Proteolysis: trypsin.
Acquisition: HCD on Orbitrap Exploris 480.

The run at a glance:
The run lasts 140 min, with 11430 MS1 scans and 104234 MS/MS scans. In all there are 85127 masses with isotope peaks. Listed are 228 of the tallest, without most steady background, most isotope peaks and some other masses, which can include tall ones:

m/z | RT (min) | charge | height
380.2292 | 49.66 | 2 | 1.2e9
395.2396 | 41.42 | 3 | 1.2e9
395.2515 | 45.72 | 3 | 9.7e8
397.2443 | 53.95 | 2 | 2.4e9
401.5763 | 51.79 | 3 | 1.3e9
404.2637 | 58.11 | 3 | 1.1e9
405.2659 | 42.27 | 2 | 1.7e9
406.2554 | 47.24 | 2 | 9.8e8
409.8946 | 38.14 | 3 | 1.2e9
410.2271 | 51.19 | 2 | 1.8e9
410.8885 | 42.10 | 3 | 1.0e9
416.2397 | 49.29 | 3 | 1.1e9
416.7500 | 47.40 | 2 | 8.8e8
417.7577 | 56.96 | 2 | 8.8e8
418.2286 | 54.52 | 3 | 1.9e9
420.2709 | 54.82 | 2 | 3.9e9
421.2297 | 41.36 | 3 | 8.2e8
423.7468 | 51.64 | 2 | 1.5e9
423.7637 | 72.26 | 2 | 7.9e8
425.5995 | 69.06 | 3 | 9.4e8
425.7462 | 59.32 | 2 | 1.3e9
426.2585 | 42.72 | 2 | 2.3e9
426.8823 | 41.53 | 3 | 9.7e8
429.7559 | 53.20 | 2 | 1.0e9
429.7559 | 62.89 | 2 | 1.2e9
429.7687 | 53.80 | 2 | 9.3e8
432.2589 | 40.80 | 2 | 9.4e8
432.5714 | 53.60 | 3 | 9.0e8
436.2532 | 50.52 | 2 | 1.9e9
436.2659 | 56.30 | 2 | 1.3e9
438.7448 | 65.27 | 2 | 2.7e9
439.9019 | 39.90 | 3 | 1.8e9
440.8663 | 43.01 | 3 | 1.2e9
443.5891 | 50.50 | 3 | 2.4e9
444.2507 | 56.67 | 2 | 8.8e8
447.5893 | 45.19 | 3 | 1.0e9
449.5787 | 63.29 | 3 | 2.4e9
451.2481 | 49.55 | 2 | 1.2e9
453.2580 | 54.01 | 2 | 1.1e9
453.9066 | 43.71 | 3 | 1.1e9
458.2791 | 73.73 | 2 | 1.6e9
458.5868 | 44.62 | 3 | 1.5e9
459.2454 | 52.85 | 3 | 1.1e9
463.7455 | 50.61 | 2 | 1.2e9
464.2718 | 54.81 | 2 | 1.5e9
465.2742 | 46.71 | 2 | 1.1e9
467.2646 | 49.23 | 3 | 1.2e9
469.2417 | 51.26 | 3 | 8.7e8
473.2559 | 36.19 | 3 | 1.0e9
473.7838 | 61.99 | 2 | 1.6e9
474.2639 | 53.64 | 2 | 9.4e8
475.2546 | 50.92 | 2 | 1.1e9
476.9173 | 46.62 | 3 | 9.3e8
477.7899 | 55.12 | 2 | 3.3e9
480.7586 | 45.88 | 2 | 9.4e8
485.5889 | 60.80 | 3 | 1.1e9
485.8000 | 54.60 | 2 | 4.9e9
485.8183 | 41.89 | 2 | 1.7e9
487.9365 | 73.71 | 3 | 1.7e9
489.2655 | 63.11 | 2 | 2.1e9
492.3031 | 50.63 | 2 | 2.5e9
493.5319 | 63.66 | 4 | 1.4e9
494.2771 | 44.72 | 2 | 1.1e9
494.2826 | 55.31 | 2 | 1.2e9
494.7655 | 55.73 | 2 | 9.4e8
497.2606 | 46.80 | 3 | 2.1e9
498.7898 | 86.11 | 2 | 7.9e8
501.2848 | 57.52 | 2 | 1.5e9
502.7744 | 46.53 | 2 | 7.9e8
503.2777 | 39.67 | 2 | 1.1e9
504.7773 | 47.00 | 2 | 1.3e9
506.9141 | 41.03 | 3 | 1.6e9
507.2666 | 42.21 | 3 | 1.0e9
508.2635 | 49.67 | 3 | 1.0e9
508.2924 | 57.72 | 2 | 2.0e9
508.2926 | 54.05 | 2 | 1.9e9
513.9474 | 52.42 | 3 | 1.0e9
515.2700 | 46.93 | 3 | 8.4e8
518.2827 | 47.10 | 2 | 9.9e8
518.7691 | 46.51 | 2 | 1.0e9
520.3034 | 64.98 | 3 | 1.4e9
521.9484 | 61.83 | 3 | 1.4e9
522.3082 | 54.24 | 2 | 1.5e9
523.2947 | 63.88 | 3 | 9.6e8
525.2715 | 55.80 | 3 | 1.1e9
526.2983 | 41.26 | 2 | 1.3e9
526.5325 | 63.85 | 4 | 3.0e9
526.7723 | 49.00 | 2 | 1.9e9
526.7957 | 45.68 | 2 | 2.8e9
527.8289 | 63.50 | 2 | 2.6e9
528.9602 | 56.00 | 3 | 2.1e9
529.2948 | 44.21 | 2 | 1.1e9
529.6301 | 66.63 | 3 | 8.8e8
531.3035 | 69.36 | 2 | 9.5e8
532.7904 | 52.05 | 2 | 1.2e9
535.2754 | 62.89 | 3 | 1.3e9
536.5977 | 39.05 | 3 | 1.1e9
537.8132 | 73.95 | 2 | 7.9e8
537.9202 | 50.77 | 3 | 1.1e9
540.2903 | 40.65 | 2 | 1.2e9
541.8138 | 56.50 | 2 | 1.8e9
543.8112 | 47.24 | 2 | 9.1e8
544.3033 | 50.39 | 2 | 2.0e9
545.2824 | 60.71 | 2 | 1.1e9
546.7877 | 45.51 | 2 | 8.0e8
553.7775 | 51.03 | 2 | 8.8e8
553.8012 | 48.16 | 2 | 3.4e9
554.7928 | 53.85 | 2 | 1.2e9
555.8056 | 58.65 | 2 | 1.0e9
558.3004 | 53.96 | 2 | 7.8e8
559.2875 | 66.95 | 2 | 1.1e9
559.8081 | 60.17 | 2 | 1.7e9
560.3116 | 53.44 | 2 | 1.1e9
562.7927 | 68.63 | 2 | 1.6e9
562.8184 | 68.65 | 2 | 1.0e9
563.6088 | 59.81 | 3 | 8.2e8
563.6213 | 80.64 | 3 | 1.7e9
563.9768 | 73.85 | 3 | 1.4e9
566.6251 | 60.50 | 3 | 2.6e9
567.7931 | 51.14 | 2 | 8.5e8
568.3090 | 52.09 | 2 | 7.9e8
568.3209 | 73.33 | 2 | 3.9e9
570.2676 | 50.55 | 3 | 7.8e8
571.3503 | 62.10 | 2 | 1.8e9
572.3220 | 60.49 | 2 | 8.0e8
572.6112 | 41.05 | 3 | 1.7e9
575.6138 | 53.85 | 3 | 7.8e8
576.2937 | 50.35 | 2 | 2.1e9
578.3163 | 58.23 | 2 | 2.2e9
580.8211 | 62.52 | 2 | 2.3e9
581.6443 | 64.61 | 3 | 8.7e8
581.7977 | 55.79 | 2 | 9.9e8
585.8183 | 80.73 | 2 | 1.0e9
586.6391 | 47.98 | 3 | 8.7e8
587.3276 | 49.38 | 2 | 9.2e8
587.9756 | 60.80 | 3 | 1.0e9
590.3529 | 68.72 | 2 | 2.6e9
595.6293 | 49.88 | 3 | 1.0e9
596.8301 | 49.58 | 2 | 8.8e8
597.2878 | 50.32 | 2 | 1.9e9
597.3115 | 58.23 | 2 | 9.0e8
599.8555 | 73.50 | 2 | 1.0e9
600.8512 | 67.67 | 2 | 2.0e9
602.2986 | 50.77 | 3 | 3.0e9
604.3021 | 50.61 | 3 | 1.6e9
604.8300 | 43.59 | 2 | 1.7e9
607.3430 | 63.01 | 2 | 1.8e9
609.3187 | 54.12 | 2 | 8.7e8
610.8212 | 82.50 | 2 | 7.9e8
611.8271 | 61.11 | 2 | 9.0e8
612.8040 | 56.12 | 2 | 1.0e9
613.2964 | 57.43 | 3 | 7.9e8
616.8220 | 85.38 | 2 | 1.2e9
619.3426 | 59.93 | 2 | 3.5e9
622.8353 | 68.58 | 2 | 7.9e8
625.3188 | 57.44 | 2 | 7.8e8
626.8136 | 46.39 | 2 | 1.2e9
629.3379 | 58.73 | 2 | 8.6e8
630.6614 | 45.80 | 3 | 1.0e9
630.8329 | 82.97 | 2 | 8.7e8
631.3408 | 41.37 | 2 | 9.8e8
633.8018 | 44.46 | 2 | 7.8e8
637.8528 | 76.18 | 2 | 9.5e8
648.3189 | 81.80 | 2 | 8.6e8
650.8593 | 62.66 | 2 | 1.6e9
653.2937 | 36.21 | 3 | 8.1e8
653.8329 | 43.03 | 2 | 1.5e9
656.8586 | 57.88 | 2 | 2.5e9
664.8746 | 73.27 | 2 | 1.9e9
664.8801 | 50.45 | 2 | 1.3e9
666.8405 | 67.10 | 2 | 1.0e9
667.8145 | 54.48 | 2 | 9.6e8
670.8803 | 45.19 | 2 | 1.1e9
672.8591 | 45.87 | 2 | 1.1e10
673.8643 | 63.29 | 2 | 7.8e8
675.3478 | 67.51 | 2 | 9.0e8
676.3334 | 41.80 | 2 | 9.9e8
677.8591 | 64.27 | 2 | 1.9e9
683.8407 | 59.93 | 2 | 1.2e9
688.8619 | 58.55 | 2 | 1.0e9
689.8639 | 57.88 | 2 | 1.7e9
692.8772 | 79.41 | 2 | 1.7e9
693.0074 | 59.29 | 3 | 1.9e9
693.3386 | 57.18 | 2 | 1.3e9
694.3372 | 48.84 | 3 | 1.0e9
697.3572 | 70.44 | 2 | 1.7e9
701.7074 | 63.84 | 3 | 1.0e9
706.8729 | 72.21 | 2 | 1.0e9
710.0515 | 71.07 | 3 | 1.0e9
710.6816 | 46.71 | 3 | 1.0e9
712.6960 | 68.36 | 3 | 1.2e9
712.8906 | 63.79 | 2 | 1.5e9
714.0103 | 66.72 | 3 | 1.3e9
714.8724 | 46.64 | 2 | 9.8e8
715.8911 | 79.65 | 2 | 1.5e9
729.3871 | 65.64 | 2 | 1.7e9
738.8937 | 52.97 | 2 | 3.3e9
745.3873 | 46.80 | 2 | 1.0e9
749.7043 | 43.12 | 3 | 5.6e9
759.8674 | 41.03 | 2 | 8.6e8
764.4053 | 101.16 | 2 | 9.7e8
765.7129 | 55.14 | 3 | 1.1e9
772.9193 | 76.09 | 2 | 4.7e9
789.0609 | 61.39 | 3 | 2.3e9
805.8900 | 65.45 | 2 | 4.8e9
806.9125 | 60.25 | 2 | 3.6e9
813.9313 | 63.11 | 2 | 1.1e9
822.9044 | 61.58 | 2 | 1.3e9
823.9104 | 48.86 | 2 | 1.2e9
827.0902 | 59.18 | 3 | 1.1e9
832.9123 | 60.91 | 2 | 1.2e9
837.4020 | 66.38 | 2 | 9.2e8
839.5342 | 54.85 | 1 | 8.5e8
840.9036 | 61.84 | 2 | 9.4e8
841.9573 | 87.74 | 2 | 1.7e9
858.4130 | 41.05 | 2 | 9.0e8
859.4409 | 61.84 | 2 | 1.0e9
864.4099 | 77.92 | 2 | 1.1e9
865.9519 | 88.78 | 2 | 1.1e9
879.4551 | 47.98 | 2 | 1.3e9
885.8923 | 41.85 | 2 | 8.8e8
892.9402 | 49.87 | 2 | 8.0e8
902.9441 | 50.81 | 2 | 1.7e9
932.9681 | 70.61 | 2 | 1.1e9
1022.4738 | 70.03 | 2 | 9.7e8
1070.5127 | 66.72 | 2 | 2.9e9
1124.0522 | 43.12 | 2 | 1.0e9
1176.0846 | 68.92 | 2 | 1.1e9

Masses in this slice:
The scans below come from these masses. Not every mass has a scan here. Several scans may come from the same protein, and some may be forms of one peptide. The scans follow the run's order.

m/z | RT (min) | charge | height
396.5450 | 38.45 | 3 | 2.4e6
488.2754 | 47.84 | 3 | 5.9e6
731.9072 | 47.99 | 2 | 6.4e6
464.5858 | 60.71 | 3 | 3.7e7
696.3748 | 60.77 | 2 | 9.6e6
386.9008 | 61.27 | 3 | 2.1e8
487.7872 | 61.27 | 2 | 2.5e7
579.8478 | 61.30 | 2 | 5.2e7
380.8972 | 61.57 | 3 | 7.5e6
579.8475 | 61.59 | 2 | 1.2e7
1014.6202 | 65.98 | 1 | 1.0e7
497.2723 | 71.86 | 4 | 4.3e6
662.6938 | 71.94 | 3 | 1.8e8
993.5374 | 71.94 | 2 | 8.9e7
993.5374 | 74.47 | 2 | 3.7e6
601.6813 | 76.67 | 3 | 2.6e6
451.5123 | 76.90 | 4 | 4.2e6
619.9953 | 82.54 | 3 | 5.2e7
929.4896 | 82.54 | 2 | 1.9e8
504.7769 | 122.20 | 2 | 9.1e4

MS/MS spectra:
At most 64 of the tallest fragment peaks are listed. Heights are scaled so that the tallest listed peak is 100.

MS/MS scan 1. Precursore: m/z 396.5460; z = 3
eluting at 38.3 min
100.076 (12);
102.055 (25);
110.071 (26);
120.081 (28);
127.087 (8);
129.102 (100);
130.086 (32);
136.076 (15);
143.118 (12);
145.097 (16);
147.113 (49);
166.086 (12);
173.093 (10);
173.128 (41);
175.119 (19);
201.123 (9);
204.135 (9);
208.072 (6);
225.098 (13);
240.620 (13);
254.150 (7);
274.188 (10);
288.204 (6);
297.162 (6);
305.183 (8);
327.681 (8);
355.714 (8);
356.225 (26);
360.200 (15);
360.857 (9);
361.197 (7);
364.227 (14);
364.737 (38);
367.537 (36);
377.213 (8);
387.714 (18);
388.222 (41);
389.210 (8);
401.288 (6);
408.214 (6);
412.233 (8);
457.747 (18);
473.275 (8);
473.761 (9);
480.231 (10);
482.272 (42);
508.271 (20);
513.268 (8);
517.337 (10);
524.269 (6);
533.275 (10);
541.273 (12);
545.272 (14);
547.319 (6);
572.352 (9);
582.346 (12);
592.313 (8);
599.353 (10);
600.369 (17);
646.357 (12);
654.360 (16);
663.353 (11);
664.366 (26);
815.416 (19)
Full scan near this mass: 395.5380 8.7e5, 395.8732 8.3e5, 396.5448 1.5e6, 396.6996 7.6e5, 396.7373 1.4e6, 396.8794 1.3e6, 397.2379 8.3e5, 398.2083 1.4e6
Peak labels: y1 +R (175.119), y2 +I (288.204), y3 +I (401.288), y7++ (482.272), y8+++ +H (367.537), b2 +SH (225.098), y4-NH3 (547.319), y7-NH3++ (473.761), imm(H) (110.071), imm(Y) (136.076)
Call: SHQRDYIIR
Certainty: good
Other contenders: none
From: Pyrophosphate--fructose 6-phosphate 1-phosphotransferase (pfp, A0A414LLC1, Bacteroides intestinalis)

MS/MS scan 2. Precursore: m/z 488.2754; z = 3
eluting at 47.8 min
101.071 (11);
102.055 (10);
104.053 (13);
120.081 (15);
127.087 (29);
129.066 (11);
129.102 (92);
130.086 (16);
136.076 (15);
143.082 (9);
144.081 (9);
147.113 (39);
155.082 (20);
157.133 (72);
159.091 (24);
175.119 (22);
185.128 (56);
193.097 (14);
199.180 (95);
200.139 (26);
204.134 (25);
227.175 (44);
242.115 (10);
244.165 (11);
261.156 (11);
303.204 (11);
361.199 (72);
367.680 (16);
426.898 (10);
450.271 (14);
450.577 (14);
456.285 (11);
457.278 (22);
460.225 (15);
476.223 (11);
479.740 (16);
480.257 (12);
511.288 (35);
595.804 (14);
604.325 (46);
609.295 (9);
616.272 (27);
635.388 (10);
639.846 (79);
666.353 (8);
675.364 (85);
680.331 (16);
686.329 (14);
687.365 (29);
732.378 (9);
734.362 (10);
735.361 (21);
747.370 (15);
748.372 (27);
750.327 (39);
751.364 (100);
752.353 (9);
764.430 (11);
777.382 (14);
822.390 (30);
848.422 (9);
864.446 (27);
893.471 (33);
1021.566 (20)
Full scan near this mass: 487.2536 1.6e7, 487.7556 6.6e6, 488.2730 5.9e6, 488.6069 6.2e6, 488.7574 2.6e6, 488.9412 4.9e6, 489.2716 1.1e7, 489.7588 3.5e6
Peak labels: y1 +K (147.113), y2 +G (204.134), y3 +V (303.204), y4 +F (450.271), y6 +GK (635.388), y7 +E (764.430), y8 +E (893.471), y9 +K (1021.566), y9++ (511.288), y10++ +W (604.325), y11++ +A (639.846), y11+++ (426.898), y12++ +A (675.364), y12+++ (450.577), b2 +LA (185.128), y1-H2O (129.102), y1-NH3 (130.086), y12-H2O++ (666.353), a2 (157.133), imm(E) (102.055), imm(F) (120.081), imm(W) (159.091)
Call: LAAWKEEGKFVGK
Certainty: firm
Other contenders: none
From: Pyrophosphate--fructose 6-phosphate 1-phosphotransferase (pfp, A0A414LLC1, Bacteroides intestinalis)
Likely also present: ILAASM[+15.9949]VEK (2+), giving b2 (227.175), b5 (456.285), y5 (609.295), y6 (680.331), y7 (751.364), y8 (864.446)

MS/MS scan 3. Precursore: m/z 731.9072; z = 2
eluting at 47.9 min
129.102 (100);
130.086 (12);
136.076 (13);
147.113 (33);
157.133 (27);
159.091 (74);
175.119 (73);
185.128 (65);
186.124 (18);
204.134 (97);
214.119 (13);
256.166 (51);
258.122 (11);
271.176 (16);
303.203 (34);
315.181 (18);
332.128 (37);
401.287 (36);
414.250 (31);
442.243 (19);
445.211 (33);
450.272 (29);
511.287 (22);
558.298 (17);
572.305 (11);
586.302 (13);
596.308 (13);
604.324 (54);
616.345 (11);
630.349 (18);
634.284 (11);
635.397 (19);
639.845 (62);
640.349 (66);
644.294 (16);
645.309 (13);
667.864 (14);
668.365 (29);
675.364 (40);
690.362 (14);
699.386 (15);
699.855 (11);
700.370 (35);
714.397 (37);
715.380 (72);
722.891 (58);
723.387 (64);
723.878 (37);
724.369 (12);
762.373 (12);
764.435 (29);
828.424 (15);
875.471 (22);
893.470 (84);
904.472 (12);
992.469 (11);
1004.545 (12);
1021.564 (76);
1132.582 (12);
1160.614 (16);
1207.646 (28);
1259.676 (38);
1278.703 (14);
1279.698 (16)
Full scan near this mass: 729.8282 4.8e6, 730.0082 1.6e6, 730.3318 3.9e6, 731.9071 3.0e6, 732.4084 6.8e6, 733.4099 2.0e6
Same neutral mass as scan 2, at another charge and at about the same time. Shared peaks include that scan's y6, y7, y8, y9, y9++, y10++, y11++ and y12++.
Peak labels: y1 +K (147.113), y2 +G (204.134), y3 +V (303.203), y4 +F (450.272), y6 +GK (635.397), y7 +E (764.435), y8 +E (893.470), y9 +K (1021.564), y9++ (511.287), y10 +W (1207.646), y10++ (604.324), y11 +A (1278.703), y11++ (639.845), y12++ +A (675.364), b2 +LA (185.128), b3 +A (256.166), b4 +W (442.243), b6 +KE (699.386), b7 +E (828.424), b10 +GKF (1160.614), b11 +V (1259.676), b11++ (630.349), y1-H2O (129.102), y1-NH3 (130.086), y2-H2O (186.124), y8-H2O (875.471), y9-NH3 (1004.545), a2 (157.133), a4 (414.250), precursor-H2O++ (722.891), precursor-NH3++ (723.387), internal AW (258.122), internal WK (315.181), imm(W) (159.091), y11++ isotope (640.349), y11 isotope (1279.698)
Call: LAAWKEEGKFVGK
Certainty: firm
Other contenders: none
From: Pyrophosphate--fructose 6-phosphate 1-phosphotransferase (pfp, A0A414LLC1, Bacteroides intestinalis)

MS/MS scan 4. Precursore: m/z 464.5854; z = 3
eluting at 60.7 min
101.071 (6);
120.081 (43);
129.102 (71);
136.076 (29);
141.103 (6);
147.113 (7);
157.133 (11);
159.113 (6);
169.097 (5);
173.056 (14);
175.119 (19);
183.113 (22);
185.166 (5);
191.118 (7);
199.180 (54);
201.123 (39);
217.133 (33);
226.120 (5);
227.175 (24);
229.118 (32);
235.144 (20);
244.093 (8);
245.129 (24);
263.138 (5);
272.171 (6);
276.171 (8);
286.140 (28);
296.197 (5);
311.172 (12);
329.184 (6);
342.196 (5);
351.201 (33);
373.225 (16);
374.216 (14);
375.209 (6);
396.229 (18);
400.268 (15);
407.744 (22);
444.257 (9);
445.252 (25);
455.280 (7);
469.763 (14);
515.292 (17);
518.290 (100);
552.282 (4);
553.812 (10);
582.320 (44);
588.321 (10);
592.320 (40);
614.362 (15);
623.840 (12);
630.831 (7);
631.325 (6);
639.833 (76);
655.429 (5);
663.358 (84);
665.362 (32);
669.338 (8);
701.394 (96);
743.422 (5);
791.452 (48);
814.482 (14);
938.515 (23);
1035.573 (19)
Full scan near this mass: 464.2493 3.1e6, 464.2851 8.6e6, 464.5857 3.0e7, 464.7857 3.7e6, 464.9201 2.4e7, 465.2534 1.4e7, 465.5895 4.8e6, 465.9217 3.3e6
Peak labels: y1 +R (175.119), y3 +AQ (374.216), y4 +A (445.252), y5 +F (592.320), y6 +A (663.358), y7 +K (791.452), y7++ (396.229), y8 +F (938.515), y8++ (469.763), y9 +P (1035.573), y9++ (518.290), y10++ +A (553.812), y11++ +G (582.320), y12++ +D (639.833), b2 +LD (229.118), b3 +G (286.140), y12-H2O++ (630.831), y12-NH3++ (631.325), a2 (201.123), internal AP-CO (141.103), internal AP (169.097), internal DG (173.056), internal PF-CO (217.133), internal GAP (226.120), internal DGA (244.093), internal PF (245.129), internal FK (276.171), internal PFK (373.225), imm(Q) (101.071), imm(F) (120.081)
Call: LDGAPFKAFAAQR
Certainty: firm
Other contenders: none
From: Pyrophosphate--fructose 6-phosphate 1-phosphotransferase (pfp, A0A414LLC1, Bacteroides intestinalis)

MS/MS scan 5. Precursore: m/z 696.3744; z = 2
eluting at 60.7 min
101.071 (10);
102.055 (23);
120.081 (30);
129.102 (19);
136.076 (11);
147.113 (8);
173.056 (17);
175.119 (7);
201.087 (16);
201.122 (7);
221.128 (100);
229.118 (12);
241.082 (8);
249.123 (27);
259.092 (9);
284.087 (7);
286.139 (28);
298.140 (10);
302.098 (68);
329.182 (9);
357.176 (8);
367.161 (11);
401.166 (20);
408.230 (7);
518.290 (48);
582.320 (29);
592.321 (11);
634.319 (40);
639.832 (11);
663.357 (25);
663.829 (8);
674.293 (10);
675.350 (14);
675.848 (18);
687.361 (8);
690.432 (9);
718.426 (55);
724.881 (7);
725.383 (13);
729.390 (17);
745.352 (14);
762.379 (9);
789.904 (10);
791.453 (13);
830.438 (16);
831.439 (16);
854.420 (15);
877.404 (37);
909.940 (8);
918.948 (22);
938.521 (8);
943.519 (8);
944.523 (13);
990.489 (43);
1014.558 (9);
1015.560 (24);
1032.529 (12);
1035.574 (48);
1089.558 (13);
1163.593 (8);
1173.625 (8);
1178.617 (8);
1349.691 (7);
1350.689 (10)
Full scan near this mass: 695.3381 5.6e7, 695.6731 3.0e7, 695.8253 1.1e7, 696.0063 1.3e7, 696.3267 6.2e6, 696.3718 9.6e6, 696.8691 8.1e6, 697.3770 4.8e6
The same neutral mass as scan 4, at another charge and at about the same time. The peaks in common include that scan's y5, y6, y7, y8, y9, y9++, y11++ and y12++.
Peak labels: y1 +R (175.119), y5 (592.321), y6 +A (663.357), y7 +K (791.453), y8 +F (938.521), y9 +P (1035.574), y9++ (518.290), y11++ +GA (582.320), y12++ +D (639.832), b2 +LD (229.118), b3 +G (286.139), b4 +A (357.176), b7 +PFK (729.390), a2 (201.122), a4 (329.182), imm(Q) (101.071), imm(F) (120.081)
Call: LDGAPFKAFAAQR
Certainty: firm
Other contenders: none
From: Pyrophosphate--fructose 6-phosphate 1-phosphotransferase (pfp, A0A414LLC1, Bacteroides intestinalis)
Likely also present: DGEVLDQPENFK (2+), giving y1 (147.113), b2 (173.056), b3 (302.098), b4 (401.166), y5 (634.319), y6 (762.379), y7 (877.404), y8 (990.489), y9 (1089.558)

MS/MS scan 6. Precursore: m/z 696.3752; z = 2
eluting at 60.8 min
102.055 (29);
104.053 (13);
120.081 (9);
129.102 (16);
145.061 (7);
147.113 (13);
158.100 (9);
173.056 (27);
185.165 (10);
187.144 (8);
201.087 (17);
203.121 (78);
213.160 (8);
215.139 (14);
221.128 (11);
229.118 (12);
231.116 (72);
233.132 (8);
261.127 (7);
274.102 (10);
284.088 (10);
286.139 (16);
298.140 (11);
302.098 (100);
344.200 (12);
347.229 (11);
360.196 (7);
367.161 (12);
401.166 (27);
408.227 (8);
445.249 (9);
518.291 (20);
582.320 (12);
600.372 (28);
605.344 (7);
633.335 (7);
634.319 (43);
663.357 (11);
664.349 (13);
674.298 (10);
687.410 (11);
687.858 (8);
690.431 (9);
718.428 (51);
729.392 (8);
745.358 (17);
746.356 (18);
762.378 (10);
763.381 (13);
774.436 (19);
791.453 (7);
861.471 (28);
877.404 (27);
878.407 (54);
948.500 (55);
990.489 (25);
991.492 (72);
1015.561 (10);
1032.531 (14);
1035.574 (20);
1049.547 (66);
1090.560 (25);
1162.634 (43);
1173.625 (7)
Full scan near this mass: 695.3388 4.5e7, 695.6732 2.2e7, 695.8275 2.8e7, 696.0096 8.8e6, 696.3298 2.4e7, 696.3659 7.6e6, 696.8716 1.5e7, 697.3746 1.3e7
The same neutral mass as scan 4, in a different charge state and at about the same time. The peaks in common include that scan's b2, b3, y4, y6, y7, y9, y9++ and y11++.
Peak labels: y4 (445.249), y6 +AF (663.357), y7 +K (791.453), y9 +PF (1035.574), y9++ (518.291), y11++ +GA (582.320), b2 +LD (229.118), b3 +G (286.139), b7 (729.392), precursor-NH3++ (687.858), imm(F) (120.081)
Call: LDGAPFKAFAAQR
Certainty: good
Other contenders: none
From: Pyrophosphate--fructose 6-phosphate 1-phosphotransferase (pfp, A0A414LLC1, Bacteroides intestinalis)
Likely also present: MVLTSSSSPGVSLK (2+), giving y1 (147.113), b2 (231.116), b3 (344.200), y3 (347.229), y6 (600.372), y8 (774.436), y9 (861.471), y10 (948.500), y11 (1049.547), y12 (1162.634)

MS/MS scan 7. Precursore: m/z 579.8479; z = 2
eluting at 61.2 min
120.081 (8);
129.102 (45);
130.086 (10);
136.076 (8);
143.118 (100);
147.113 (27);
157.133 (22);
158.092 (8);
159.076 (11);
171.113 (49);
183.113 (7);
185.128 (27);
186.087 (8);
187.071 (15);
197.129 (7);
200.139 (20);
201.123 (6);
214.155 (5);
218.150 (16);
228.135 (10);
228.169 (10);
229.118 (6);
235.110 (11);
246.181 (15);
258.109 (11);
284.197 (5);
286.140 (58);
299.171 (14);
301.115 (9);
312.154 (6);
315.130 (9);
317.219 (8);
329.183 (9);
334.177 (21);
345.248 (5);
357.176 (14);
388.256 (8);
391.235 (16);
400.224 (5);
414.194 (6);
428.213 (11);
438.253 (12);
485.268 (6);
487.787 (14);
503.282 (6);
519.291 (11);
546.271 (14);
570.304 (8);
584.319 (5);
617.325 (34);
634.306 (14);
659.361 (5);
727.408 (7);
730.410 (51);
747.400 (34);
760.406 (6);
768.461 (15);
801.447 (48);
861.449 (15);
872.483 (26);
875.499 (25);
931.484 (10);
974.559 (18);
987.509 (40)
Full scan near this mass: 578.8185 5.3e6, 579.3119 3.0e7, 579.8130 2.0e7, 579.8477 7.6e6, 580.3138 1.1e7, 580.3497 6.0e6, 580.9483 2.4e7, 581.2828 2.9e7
Peak labels: y1 +K (147.113), y3 +PF (391.235), y5 +GA (519.291), y7 +LD (747.400), y8 +K (875.499), y8++ (438.253), y9 +V (974.559), y9++ (487.787), b2 +AL (185.128), b3 +V (284.197), b8 (768.461), y1-H2O (129.102), y1-NH3 (130.086), a2 (157.133), imm(F) (120.081)
Call: ALVKLDGAPFK
Certainty: firm
Other contenders: none
From: Pyrophosphate--fructose 6-phosphate 1-phosphotransferase (pfp, A0A414LLC1, Bacteroides intestinalis)
Likely also present: GLDAALNDAVAK (2+), giving b2 (171.113), y2 (218.150), b3 (286.140), y3 (317.219), b4 (357.176), y4 (388.256), b5 (428.213), y5 (503.282), y6 (617.325), y7 (730.410), y8 (801.447), y9 (872.483), y10 (987.509)

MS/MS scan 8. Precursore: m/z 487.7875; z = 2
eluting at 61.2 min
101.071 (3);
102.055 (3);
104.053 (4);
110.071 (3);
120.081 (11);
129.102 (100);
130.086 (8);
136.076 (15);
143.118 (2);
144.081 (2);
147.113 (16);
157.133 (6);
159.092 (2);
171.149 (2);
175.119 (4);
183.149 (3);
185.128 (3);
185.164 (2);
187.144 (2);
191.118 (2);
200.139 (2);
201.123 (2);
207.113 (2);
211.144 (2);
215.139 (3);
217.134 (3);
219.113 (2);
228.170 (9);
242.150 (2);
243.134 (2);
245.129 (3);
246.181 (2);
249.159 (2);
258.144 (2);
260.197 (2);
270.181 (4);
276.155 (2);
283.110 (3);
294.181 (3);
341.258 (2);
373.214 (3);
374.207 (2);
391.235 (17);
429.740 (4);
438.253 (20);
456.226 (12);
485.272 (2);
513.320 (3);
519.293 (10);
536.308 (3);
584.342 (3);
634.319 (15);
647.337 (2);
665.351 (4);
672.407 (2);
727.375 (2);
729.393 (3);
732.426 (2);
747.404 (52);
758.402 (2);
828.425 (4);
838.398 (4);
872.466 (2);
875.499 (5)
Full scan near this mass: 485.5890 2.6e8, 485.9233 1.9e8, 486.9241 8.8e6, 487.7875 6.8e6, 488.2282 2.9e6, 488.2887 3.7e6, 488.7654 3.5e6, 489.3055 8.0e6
Relative to scan 7, the neutral mass is about 184.12 Da lighter. The two peak together, so the shorter may have broken off the longer in the ion source. The peaks in common include scan 7's y1, y3, y5, y7, y8 and y8++. Moved by the same mass: that scan's b8 to 584.342 (b6 here).
Peak labels: y1 +K (147.113), y2 +F (294.181), y3 +P (391.235), y5 +GA (519.293), y6 +D (634.319), y7 +L (747.404), y7++ (374.207), y8 +K (875.499), y8++ (438.253), b2 +VK (228.170), b3 +L (341.258), b6 +DGA (584.342), y1-H2O (129.102), y1-NH3 (130.086), y7-H2O (729.393), y8-NH3++ (429.740), b2-NH3 (211.144), internal PF-CO (217.134), internal PF (245.129), imm(F) (120.081)
Call: VKLDGAPFK
Certainty: firm
Other contenders: none
From: Pyrophosphate--fructose 6-phosphate 1-phosphotransferase (pfp, A0A414LLC1, Bacteroides intestinalis)

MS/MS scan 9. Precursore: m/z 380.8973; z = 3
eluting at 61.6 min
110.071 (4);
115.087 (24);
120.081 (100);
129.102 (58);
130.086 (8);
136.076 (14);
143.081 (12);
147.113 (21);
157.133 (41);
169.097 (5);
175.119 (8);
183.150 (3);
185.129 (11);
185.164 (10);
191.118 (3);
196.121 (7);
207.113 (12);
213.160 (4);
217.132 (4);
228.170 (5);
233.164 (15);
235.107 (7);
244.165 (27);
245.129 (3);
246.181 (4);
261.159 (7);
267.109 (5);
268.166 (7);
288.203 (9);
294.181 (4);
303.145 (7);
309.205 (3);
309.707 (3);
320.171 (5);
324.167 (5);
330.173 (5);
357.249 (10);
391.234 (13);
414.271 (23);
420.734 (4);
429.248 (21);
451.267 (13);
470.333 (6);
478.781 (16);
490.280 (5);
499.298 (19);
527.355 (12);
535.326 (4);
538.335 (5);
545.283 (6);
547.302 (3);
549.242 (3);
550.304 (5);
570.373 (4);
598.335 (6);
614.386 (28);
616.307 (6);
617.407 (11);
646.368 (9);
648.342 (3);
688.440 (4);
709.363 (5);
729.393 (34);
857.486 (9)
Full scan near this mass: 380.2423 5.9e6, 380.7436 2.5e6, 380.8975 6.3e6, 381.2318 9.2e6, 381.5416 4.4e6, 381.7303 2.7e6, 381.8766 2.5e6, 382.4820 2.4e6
Compared with scan 7, this peptide measures about 18.01 Da lighter. The peaks in common include that scan's b2, y1 and y3. Moved by the same mass, divided by the ion's charge: scan 7's y7 to 729.393, y8 to 857.486, y8++ to 429.248, y9++ to 478.781.
Peak labels: y1 +K (147.113), y2 +F (294.181), y3 +P (391.234), y3++ (196.121), y6 +D[-18.0106]GA (616.307), y7 +L (729.393), y8 +K (857.486), y8++ (429.248), y9++ +V (478.781), y10++ +L (535.326), b2 +AL (185.129), y1-H2O (129.102), y1-NH3 (130.086), y8-NH3++ (420.734), a2 (157.133), imm(F) (120.081)
Call: ALVKLD[-18.0106]GAPFK
Certainty: good
Other contenders: none
From: Pyrophosphate--fructose 6-phosphate 1-phosphotransferase (pfp, A0A414LLC1, Bacteroides intestinalis)

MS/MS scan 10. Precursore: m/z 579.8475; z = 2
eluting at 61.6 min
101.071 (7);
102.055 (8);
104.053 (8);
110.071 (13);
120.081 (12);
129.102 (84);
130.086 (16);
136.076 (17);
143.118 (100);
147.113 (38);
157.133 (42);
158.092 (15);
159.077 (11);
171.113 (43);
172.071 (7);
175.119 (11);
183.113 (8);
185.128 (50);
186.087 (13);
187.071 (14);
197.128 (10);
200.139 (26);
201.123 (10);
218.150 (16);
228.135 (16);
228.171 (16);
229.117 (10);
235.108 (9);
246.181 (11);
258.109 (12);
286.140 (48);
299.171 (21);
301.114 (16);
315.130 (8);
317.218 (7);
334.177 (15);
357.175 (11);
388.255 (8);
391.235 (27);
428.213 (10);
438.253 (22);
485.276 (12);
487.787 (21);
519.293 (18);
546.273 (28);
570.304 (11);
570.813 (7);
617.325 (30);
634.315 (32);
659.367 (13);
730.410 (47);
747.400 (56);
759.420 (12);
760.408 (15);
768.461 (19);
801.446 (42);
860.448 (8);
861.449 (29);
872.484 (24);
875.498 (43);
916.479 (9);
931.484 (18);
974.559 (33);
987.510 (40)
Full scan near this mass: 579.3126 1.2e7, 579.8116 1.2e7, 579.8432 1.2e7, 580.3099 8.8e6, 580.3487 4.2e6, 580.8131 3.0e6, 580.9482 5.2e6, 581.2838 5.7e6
Same precursor as scan 7 and at about the same time. Recurring here: that scan's y1, y3, y5, y7, y8, y8++, y9 and y9++.
Peak labels: y1 +K (147.113), y3 +PF (391.235), y5 +GA (519.293), y6 +D (634.315), y7 +L (747.400), y8 +K (875.498), y8++ (438.253), y9 +V (974.559), y9++ (487.787), b2 +AL (185.128), b8 (768.461), y1-H2O (129.102), y1-NH3 (130.086), a2 (157.133), imm(F) (120.081)
Call: ALVKLDGAPFK
Certainty: firm
Other contenders: none
From: Pyrophosphate--fructose 6-phosphate 1-phosphotransferase (pfp, A0A414LLC1, Bacteroides intestinalis)
Likely also present: GLDAALNDAVAK (2+), giving b2 (171.113), y2 (218.150), b3 (286.140), y3 (317.218), b4 (357.175), y4 (388.255), b5 (428.213), y6 (617.325), y7 (730.410), y8 (801.446), y9 (872.484), y10 (987.510)

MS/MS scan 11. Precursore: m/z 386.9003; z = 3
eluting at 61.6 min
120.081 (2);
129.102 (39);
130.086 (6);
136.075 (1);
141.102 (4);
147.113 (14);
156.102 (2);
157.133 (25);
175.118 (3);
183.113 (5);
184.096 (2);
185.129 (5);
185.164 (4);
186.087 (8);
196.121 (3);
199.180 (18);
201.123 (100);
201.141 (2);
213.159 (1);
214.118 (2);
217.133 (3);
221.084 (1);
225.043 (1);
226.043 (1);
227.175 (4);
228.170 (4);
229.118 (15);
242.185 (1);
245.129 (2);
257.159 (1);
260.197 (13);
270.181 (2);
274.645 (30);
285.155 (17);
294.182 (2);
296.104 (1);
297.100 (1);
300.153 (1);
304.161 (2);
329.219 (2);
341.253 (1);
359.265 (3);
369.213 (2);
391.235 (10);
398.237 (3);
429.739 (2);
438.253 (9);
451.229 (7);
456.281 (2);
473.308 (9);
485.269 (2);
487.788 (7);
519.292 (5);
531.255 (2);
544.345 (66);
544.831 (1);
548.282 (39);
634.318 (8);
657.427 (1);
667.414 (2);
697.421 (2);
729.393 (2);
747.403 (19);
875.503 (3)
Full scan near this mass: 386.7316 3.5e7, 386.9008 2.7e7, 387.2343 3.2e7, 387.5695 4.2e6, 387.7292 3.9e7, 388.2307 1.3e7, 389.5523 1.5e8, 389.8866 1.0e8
The same neutral mass as scan 10, in a different charge state and at about the same time. The peaks in common include scan 10's y1, y3, y5, y6, y7, y8, y8++ and y9++.
Peak labels: y1 +K (147.113), y2 +F (294.182), y3 +P (391.235), y3++ (196.121), y5 +GA (519.292), y6 +D (634.318), y7 +L (747.403), y8 +K (875.503), y8++ (438.253), y9++ +V (487.788), b2 +AL (185.129), b7 (697.421), y1-H2O (129.102), y1-NH3 (130.086), y7-H2O (729.393), y8-NH3++ (429.739), a2 (157.133), internal LVK (341.253), internal VKLD (456.281), imm(F) (120.081)
Call: ALVKLDGAPFK
Certainty: firm
Other contenders: none
From: Pyrophosphate--fructose 6-phosphate 1-phosphotransferase (pfp, A0A414LLC1, Bacteroides intestinalis)

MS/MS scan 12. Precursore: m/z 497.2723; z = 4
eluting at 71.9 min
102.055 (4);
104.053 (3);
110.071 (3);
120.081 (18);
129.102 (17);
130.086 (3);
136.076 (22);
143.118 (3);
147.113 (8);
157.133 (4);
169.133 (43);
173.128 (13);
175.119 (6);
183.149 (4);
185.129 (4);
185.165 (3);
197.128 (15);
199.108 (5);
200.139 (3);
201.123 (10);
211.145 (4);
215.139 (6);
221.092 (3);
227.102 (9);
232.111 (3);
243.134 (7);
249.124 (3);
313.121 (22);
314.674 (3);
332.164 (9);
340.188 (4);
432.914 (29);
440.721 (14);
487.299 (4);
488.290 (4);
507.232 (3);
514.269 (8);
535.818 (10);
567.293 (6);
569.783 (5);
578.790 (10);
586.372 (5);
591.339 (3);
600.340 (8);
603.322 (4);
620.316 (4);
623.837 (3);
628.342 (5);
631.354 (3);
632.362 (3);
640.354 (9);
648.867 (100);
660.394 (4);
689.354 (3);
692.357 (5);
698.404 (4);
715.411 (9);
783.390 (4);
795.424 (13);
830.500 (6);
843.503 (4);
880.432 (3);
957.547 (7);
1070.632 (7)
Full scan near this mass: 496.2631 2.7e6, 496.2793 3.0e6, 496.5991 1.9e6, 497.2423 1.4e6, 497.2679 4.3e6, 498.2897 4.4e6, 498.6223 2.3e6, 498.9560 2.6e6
Peak labels: y1 +R (175.119), y6 (628.342), y6++ (314.674), y12++ (623.837), y5-NH3 (514.269), imm(E) (102.055), imm(Y) (136.076)
Call: KLSPENAAIYASLPEGVAR
Certainty: tentative
Other contenders: none
From: Pyrophosphate--fructose 6-phosphate 1-phosphotransferase (pfp, A0A414LLC1, Bacteroides intestinalis), if the peptide is right

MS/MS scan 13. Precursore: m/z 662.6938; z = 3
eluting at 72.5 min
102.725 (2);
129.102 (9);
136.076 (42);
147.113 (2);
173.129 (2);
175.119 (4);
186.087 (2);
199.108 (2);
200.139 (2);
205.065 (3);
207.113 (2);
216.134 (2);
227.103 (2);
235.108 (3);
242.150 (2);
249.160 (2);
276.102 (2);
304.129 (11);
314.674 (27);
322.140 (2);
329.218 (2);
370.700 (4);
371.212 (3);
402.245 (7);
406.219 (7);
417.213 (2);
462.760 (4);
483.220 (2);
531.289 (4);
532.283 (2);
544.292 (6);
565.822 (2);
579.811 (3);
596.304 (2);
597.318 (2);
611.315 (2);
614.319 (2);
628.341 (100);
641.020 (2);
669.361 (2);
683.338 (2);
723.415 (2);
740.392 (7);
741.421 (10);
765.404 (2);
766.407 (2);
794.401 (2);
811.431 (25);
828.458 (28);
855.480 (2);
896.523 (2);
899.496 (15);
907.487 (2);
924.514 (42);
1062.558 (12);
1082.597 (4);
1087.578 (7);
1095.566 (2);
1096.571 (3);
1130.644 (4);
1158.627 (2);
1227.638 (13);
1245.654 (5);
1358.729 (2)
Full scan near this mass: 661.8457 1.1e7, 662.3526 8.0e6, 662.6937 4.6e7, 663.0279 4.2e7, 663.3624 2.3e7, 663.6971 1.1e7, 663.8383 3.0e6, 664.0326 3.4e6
Peak labels: y1 +R (175.119), y4 +GVA (402.245), y5 +E (531.289), y6 +P (628.341), y6++ (314.674), y7 +L (741.421), y7++ (371.212), y8 +S (828.458), y9 +A (899.496), y10 +Y (1062.558), b3 +KLS (329.218), b6 +PEN (669.361), b7 +A (740.392), b7++ (370.700), b8 +A (811.431), b8++ (406.219), b9 +I (924.514), b9++ (462.760), b10 +Y (1087.578), b10++ (544.292), b11++ +A (579.811), b12 +S (1245.654), b13 +L (1358.729), y6-NH3 (611.315), y7-H2O (723.415), b8-NH3 (794.401), b9-NH3 (907.487), b12-H2O (1227.638), b12-H2O++ (614.319), a9 (896.523), internal NA (186.087), internal PE-CO (199.108), internal YA-CO (207.113), internal PE (227.103), internal YA (235.108), internal YAS-H2O (304.129), internal YAS (322.140), internal PENAA (483.220), internal PENAAI (596.304), imm(Y) (136.076)
Call: KLSPENAAIYASLPEGVAR
Certainty: firm
Other contenders: none
From: Pyrophosphate--fructose 6-phosphate 1-phosphotransferase (pfp, A0A414LLC1, Bacteroides intestinalis)

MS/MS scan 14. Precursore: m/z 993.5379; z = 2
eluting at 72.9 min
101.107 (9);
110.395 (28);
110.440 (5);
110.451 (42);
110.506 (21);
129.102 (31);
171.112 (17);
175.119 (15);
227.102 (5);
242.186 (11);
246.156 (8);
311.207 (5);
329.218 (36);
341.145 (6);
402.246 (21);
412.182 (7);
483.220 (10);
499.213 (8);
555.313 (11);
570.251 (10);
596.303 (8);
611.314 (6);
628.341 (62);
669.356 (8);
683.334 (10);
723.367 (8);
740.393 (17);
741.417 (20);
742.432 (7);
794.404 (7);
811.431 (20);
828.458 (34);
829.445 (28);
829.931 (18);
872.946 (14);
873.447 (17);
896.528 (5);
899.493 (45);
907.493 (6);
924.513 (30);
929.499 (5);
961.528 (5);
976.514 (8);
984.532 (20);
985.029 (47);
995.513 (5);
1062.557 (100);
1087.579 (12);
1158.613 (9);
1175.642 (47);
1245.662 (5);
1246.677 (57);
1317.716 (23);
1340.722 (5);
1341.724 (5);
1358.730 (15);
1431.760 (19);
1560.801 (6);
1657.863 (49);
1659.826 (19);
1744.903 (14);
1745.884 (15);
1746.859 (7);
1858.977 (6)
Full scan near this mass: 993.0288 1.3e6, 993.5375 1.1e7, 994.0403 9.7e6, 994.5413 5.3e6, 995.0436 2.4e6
The same neutral mass as scan 13, in a different charge state and at about the same time. Recurring here: that scan's b10, b13, y1, y4, y6, y8, y9 and y10.
Peak labels: y1 +R (175.119), y2 +A (246.156), y4 +GV (402.246), y6 +PE (628.341), y8 +SL (828.458), y9 +A (899.493), y10 +Y (1062.557), y11 +I (1175.642), y12 +A (1246.677), y13 +A (1317.716), y14 +N (1431.760), y15 +E (1560.801), y16 +P (1657.863), y17++ +S (872.946), b2 +KL (242.186), b3 +S (329.218), b5 +PE (555.313), b6 +N (669.356), b7 +A (740.393), b8 +A (811.431), b9 +I (924.513), b10 +Y (1087.579), b11 +A (1158.613), b13 +SL (1358.730), y6-NH3 (611.314), b3-H2O (311.207), b7-NH3 (723.367), b8-NH3 (794.404), b9-NH3 (907.493), b13-H2O (1340.722), a1 (101.107), precursor-H2O++ (984.532), precursor-NH3++ (985.029), internal VA (171.112), internal PE (227.102), internal PEN (341.145), internal PENA (412.182), internal PENAA (483.220), internal PENAAI (596.303), y17++ isotope (873.447), b13-H2O isotope (1341.724)
Call: KLSPENAAIYASLPEGVAR
Certainty: firm
Other contenders: none
From: Pyrophosphate--fructose 6-phosphate 1-phosphotransferase (pfp, A0A414LLC1, Bacteroides intestinalis)

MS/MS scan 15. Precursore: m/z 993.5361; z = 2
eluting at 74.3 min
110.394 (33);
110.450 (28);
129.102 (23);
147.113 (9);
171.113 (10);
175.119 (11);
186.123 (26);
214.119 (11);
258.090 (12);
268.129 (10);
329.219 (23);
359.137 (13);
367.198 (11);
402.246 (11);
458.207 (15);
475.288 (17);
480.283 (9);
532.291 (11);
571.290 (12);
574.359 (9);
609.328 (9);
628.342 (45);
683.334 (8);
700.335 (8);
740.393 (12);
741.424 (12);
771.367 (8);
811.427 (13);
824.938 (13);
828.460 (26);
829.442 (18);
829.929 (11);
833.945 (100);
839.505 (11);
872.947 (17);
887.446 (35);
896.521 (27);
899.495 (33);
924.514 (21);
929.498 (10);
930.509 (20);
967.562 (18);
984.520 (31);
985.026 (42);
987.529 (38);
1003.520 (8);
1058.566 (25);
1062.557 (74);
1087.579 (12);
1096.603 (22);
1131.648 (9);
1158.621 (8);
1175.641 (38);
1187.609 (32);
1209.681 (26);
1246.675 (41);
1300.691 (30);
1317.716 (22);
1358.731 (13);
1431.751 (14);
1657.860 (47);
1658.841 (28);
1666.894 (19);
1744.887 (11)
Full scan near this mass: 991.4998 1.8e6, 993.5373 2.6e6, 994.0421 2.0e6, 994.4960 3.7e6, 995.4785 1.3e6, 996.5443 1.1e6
Same neutral mass as scan 13, in a different charge state, but 2 min later. Recurring here: scan 13's b13, y1, y4, y6, y7, y8, y9 and y10.
Peak labels: y1 +R (175.119), y4 +GVA (402.246), y6 +PE (628.342), y7 +L (741.424), y8 +S (828.460), y9 +A (899.495), y10 +Y (1062.557), y11 +I (1175.641), y12 +A (1246.675), y13 +A (1317.716), y14 +N (1431.751), y16 +PE (1657.860), y17 +S (1744.887), y17++ (872.947), b3 +KLS (329.219), b7 (740.393), b8 +A (811.427), b9 +I (924.514), b10 +Y (1087.579), b11 +A (1158.621), b13 +SL (1358.731), y13-NH3 (1300.691), a9 (896.521), precursor-NH3++ (985.026), internal VA (171.113)
Call: KLSPENAAIYASLPEGVAR
Certainty: firm
Other contenders: none
From: Pyrophosphate--fructose 6-phosphate 1-phosphotransferase (pfp, A0A414LLC1, Bacteroides intestinalis)

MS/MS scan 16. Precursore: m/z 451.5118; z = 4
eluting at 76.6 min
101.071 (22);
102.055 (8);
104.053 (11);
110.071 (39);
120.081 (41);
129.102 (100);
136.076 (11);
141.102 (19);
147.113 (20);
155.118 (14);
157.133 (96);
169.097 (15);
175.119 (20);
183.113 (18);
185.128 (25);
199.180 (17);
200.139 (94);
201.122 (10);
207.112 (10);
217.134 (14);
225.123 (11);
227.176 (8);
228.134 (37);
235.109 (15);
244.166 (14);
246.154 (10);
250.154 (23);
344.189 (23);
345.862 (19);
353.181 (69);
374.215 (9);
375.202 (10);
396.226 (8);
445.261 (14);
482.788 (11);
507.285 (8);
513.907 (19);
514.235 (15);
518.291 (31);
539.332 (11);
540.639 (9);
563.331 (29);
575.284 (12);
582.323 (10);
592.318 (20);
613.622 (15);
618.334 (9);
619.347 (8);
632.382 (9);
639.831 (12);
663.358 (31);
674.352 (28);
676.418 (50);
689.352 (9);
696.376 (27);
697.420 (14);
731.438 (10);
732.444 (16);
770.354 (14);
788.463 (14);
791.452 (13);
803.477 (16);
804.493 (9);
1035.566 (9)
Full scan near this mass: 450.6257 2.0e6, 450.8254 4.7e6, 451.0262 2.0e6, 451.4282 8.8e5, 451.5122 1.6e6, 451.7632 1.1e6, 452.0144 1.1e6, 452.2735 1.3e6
Against scan 6, the neutral mass is about 411.28 Da heavier. Shared peaks include scan 6's y6, y7, y9, y9++ and y11++. Shifted by that mass: scan 6's b3 to 697.420 (b7 here).
Peak labels: y1 +R (175.119), y3 +AQ (374.215), y5 +FA (592.318), y6 +A (663.358), y7 +K (791.452), y7++ (396.226), y9 +PF (1035.566), y9++ (518.291), y9+++ (345.862), y11++ +GA (582.323), y12++ +D (639.831), y13++ +L (696.376), y14+++ +K (507.285), b2 +AL (185.128), b7 (697.420), y5-NH3 (575.284), a2 (157.133), imm(Q) (101.071), imm(F) (120.081)
Call: ALVKLDGAPFKAFAAQR
Certainty: firm
Other contenders: none
From: Pyrophosphate--fructose 6-phosphate 1-phosphotransferase (pfp, A0A414LLC1, Bacteroides intestinalis)

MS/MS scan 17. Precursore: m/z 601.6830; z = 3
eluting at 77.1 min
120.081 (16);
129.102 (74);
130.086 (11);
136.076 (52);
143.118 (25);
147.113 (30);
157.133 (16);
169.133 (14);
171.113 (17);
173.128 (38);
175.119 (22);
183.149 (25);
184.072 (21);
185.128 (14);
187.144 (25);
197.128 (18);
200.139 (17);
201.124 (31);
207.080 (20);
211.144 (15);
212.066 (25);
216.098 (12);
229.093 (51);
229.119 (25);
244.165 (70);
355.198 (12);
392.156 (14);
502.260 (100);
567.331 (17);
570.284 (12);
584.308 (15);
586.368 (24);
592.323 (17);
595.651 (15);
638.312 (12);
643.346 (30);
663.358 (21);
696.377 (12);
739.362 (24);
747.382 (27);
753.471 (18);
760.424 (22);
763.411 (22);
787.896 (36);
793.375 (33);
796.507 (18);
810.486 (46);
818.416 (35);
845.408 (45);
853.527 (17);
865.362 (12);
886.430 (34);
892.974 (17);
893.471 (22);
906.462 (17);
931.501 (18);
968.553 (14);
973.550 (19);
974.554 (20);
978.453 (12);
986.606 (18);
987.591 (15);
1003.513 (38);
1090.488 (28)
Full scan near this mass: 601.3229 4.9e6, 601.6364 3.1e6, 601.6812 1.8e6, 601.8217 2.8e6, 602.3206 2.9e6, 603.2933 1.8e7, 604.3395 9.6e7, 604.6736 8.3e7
Same neutral mass as scan 16, in a different charge state and at about the same time. Recurring here: scan 16's b2, y1, y5, y6 and y13++.
Peak labels: y1 +R (175.119), y5 (592.323), y6 +A (663.358), y13++ (696.377), y14++ +K (760.424), b2 +AL (185.128), a2 (157.133), imm(F) (120.081)
Call: ALVKLDGAPFKAFAAQR
Certainty: good
Other contenders: none
From: Pyrophosphate--fructose 6-phosphate 1-phosphotransferase (pfp, A0A414LLC1, Bacteroides intestinalis)
Likely also present: NNYGPIWIPK (2+), giving y1 (147.113), b2 (229.093), y2 (244.165), b3 (392.156), y6 (753.471), y7 (810.486), y8 (973.550)

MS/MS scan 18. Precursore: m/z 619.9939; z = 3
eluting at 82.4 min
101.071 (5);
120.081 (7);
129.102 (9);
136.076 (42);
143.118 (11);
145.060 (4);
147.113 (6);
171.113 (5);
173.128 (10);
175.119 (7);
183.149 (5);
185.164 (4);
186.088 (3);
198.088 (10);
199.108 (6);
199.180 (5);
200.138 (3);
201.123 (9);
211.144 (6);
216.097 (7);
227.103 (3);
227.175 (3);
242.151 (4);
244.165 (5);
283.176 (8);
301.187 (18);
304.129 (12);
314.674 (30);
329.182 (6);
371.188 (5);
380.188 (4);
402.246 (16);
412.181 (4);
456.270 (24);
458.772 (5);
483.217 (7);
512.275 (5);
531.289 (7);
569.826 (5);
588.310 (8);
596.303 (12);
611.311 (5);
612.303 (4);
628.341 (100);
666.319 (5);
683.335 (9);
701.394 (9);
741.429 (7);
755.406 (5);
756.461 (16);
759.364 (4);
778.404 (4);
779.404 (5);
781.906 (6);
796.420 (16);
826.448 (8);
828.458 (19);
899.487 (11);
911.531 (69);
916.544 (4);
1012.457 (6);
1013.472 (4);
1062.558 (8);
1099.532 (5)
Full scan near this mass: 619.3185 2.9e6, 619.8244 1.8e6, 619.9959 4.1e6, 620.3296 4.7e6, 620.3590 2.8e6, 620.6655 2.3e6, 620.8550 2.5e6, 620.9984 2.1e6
Relative to scan 15, this peptide measures about 128.10 Da lighter. Recurring here: that scan's y1, y4, y6, y7, y8, y9 and y10. Moved by the same mass: that scan's b3 to 201.123 (b2 here), b7 to 612.303 (b6 here), b8 to 683.335 (b7 here), b9 to 796.420 (b8 here).
Peak labels: y1 +R (175.119), y4 +GVA (402.246), y5 +E (531.289), y6 +P (628.341), y6++ (314.674), y7 +L (741.429), y8 +S (828.458), y9 +A (899.487), y10 +Y (1062.558), b2 +LS (201.123), b6 (612.303), b7 +A (683.335), b8 +I (796.420), y6-NH3 (611.311), b8-H2O (778.404), b11-H2O (1099.532), a2 (173.128), internal VA-CO (143.118), internal VA (171.113), internal LP-CO (183.149), internal NA (186.088), internal PE-CO (199.108), internal LP (211.144), internal PE (227.103), internal PENA (412.181), internal PENAA (483.217), internal PENAAI (596.303), imm(Y) (136.076)
Call: LSPENAAIYASLPEGVAR
Certainty: firm
Other contenders: none
From: Pyrophosphate--fructose 6-phosphate 1-phosphotransferase (pfp, A0A414LLC1, Bacteroides intestinalis)
Likely also present: GTGIPLIADGGLR (2+), giving b3 (216.097), b4 (329.182), y6 (588.310), y7 (701.394), y9 (911.531)

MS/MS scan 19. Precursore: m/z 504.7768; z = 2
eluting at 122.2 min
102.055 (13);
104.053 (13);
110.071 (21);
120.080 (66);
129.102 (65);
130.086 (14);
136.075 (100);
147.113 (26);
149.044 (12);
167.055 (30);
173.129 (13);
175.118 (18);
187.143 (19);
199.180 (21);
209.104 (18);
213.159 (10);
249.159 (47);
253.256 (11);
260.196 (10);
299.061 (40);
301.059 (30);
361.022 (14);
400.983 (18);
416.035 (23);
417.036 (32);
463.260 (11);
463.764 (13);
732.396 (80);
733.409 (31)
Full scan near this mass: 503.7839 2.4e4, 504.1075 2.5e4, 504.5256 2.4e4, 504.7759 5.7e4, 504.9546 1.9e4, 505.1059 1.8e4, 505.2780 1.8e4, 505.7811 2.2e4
Peak labels: none made
Call: not identified

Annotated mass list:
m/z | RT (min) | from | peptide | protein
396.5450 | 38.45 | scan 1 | SHQRDYIIR | pfp
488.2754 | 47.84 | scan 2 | LAAWKEEGKFVGK | pfp
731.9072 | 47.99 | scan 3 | LAAWKEEGKFVGK | pfp
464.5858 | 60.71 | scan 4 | LDGAPFKAFAAQR | pfp
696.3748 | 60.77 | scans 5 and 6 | LDGAPFKAFAAQR | pfp
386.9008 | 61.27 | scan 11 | ALVKLDGAPFK | pfp
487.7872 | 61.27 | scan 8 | VKLDGAPFK | pfp
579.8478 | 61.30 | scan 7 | ALVKLDGAPFK | pfp
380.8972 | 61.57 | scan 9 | ALVKLD[-18.0106]GAPFK | pfp
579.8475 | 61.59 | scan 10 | ALVKLDGAPFK | pfp
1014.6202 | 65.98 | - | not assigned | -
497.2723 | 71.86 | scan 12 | KLSPENAAIYASLPEGVAR (uncertain) | pfp, if the peptide is right
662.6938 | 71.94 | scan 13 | KLSPENAAIYASLPEGVAR | pfp
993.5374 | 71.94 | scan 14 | KLSPENAAIYASLPEGVAR | pfp
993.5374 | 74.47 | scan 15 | KLSPENAAIYASLPEGVAR | pfp
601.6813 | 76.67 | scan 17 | ALVKLDGAPFKAFAAQR | pfp
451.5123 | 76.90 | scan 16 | ALVKLDGAPFKAFAAQR | pfp
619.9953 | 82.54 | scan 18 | LSPENAAIYASLPEGVAR | pfp
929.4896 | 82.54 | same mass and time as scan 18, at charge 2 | LSPENAAIYASLPEGVAR | pfp
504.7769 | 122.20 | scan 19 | not assigned | -

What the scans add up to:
- Scans 1, 2, 3, 4, 5, 6, 7, 8, 9, 10, 11, 13, 14, 15, 16, 17 and 18: 8 peptides of Pyrophosphate--fructose 6-phosphate 1-phosphotransferase (pfp, A0A414LLC1, Bacteroides intestinalis). These scans cover residues 341-368, 399-411 and 495-511 of its 548 residues. Scan 12 may belong here too.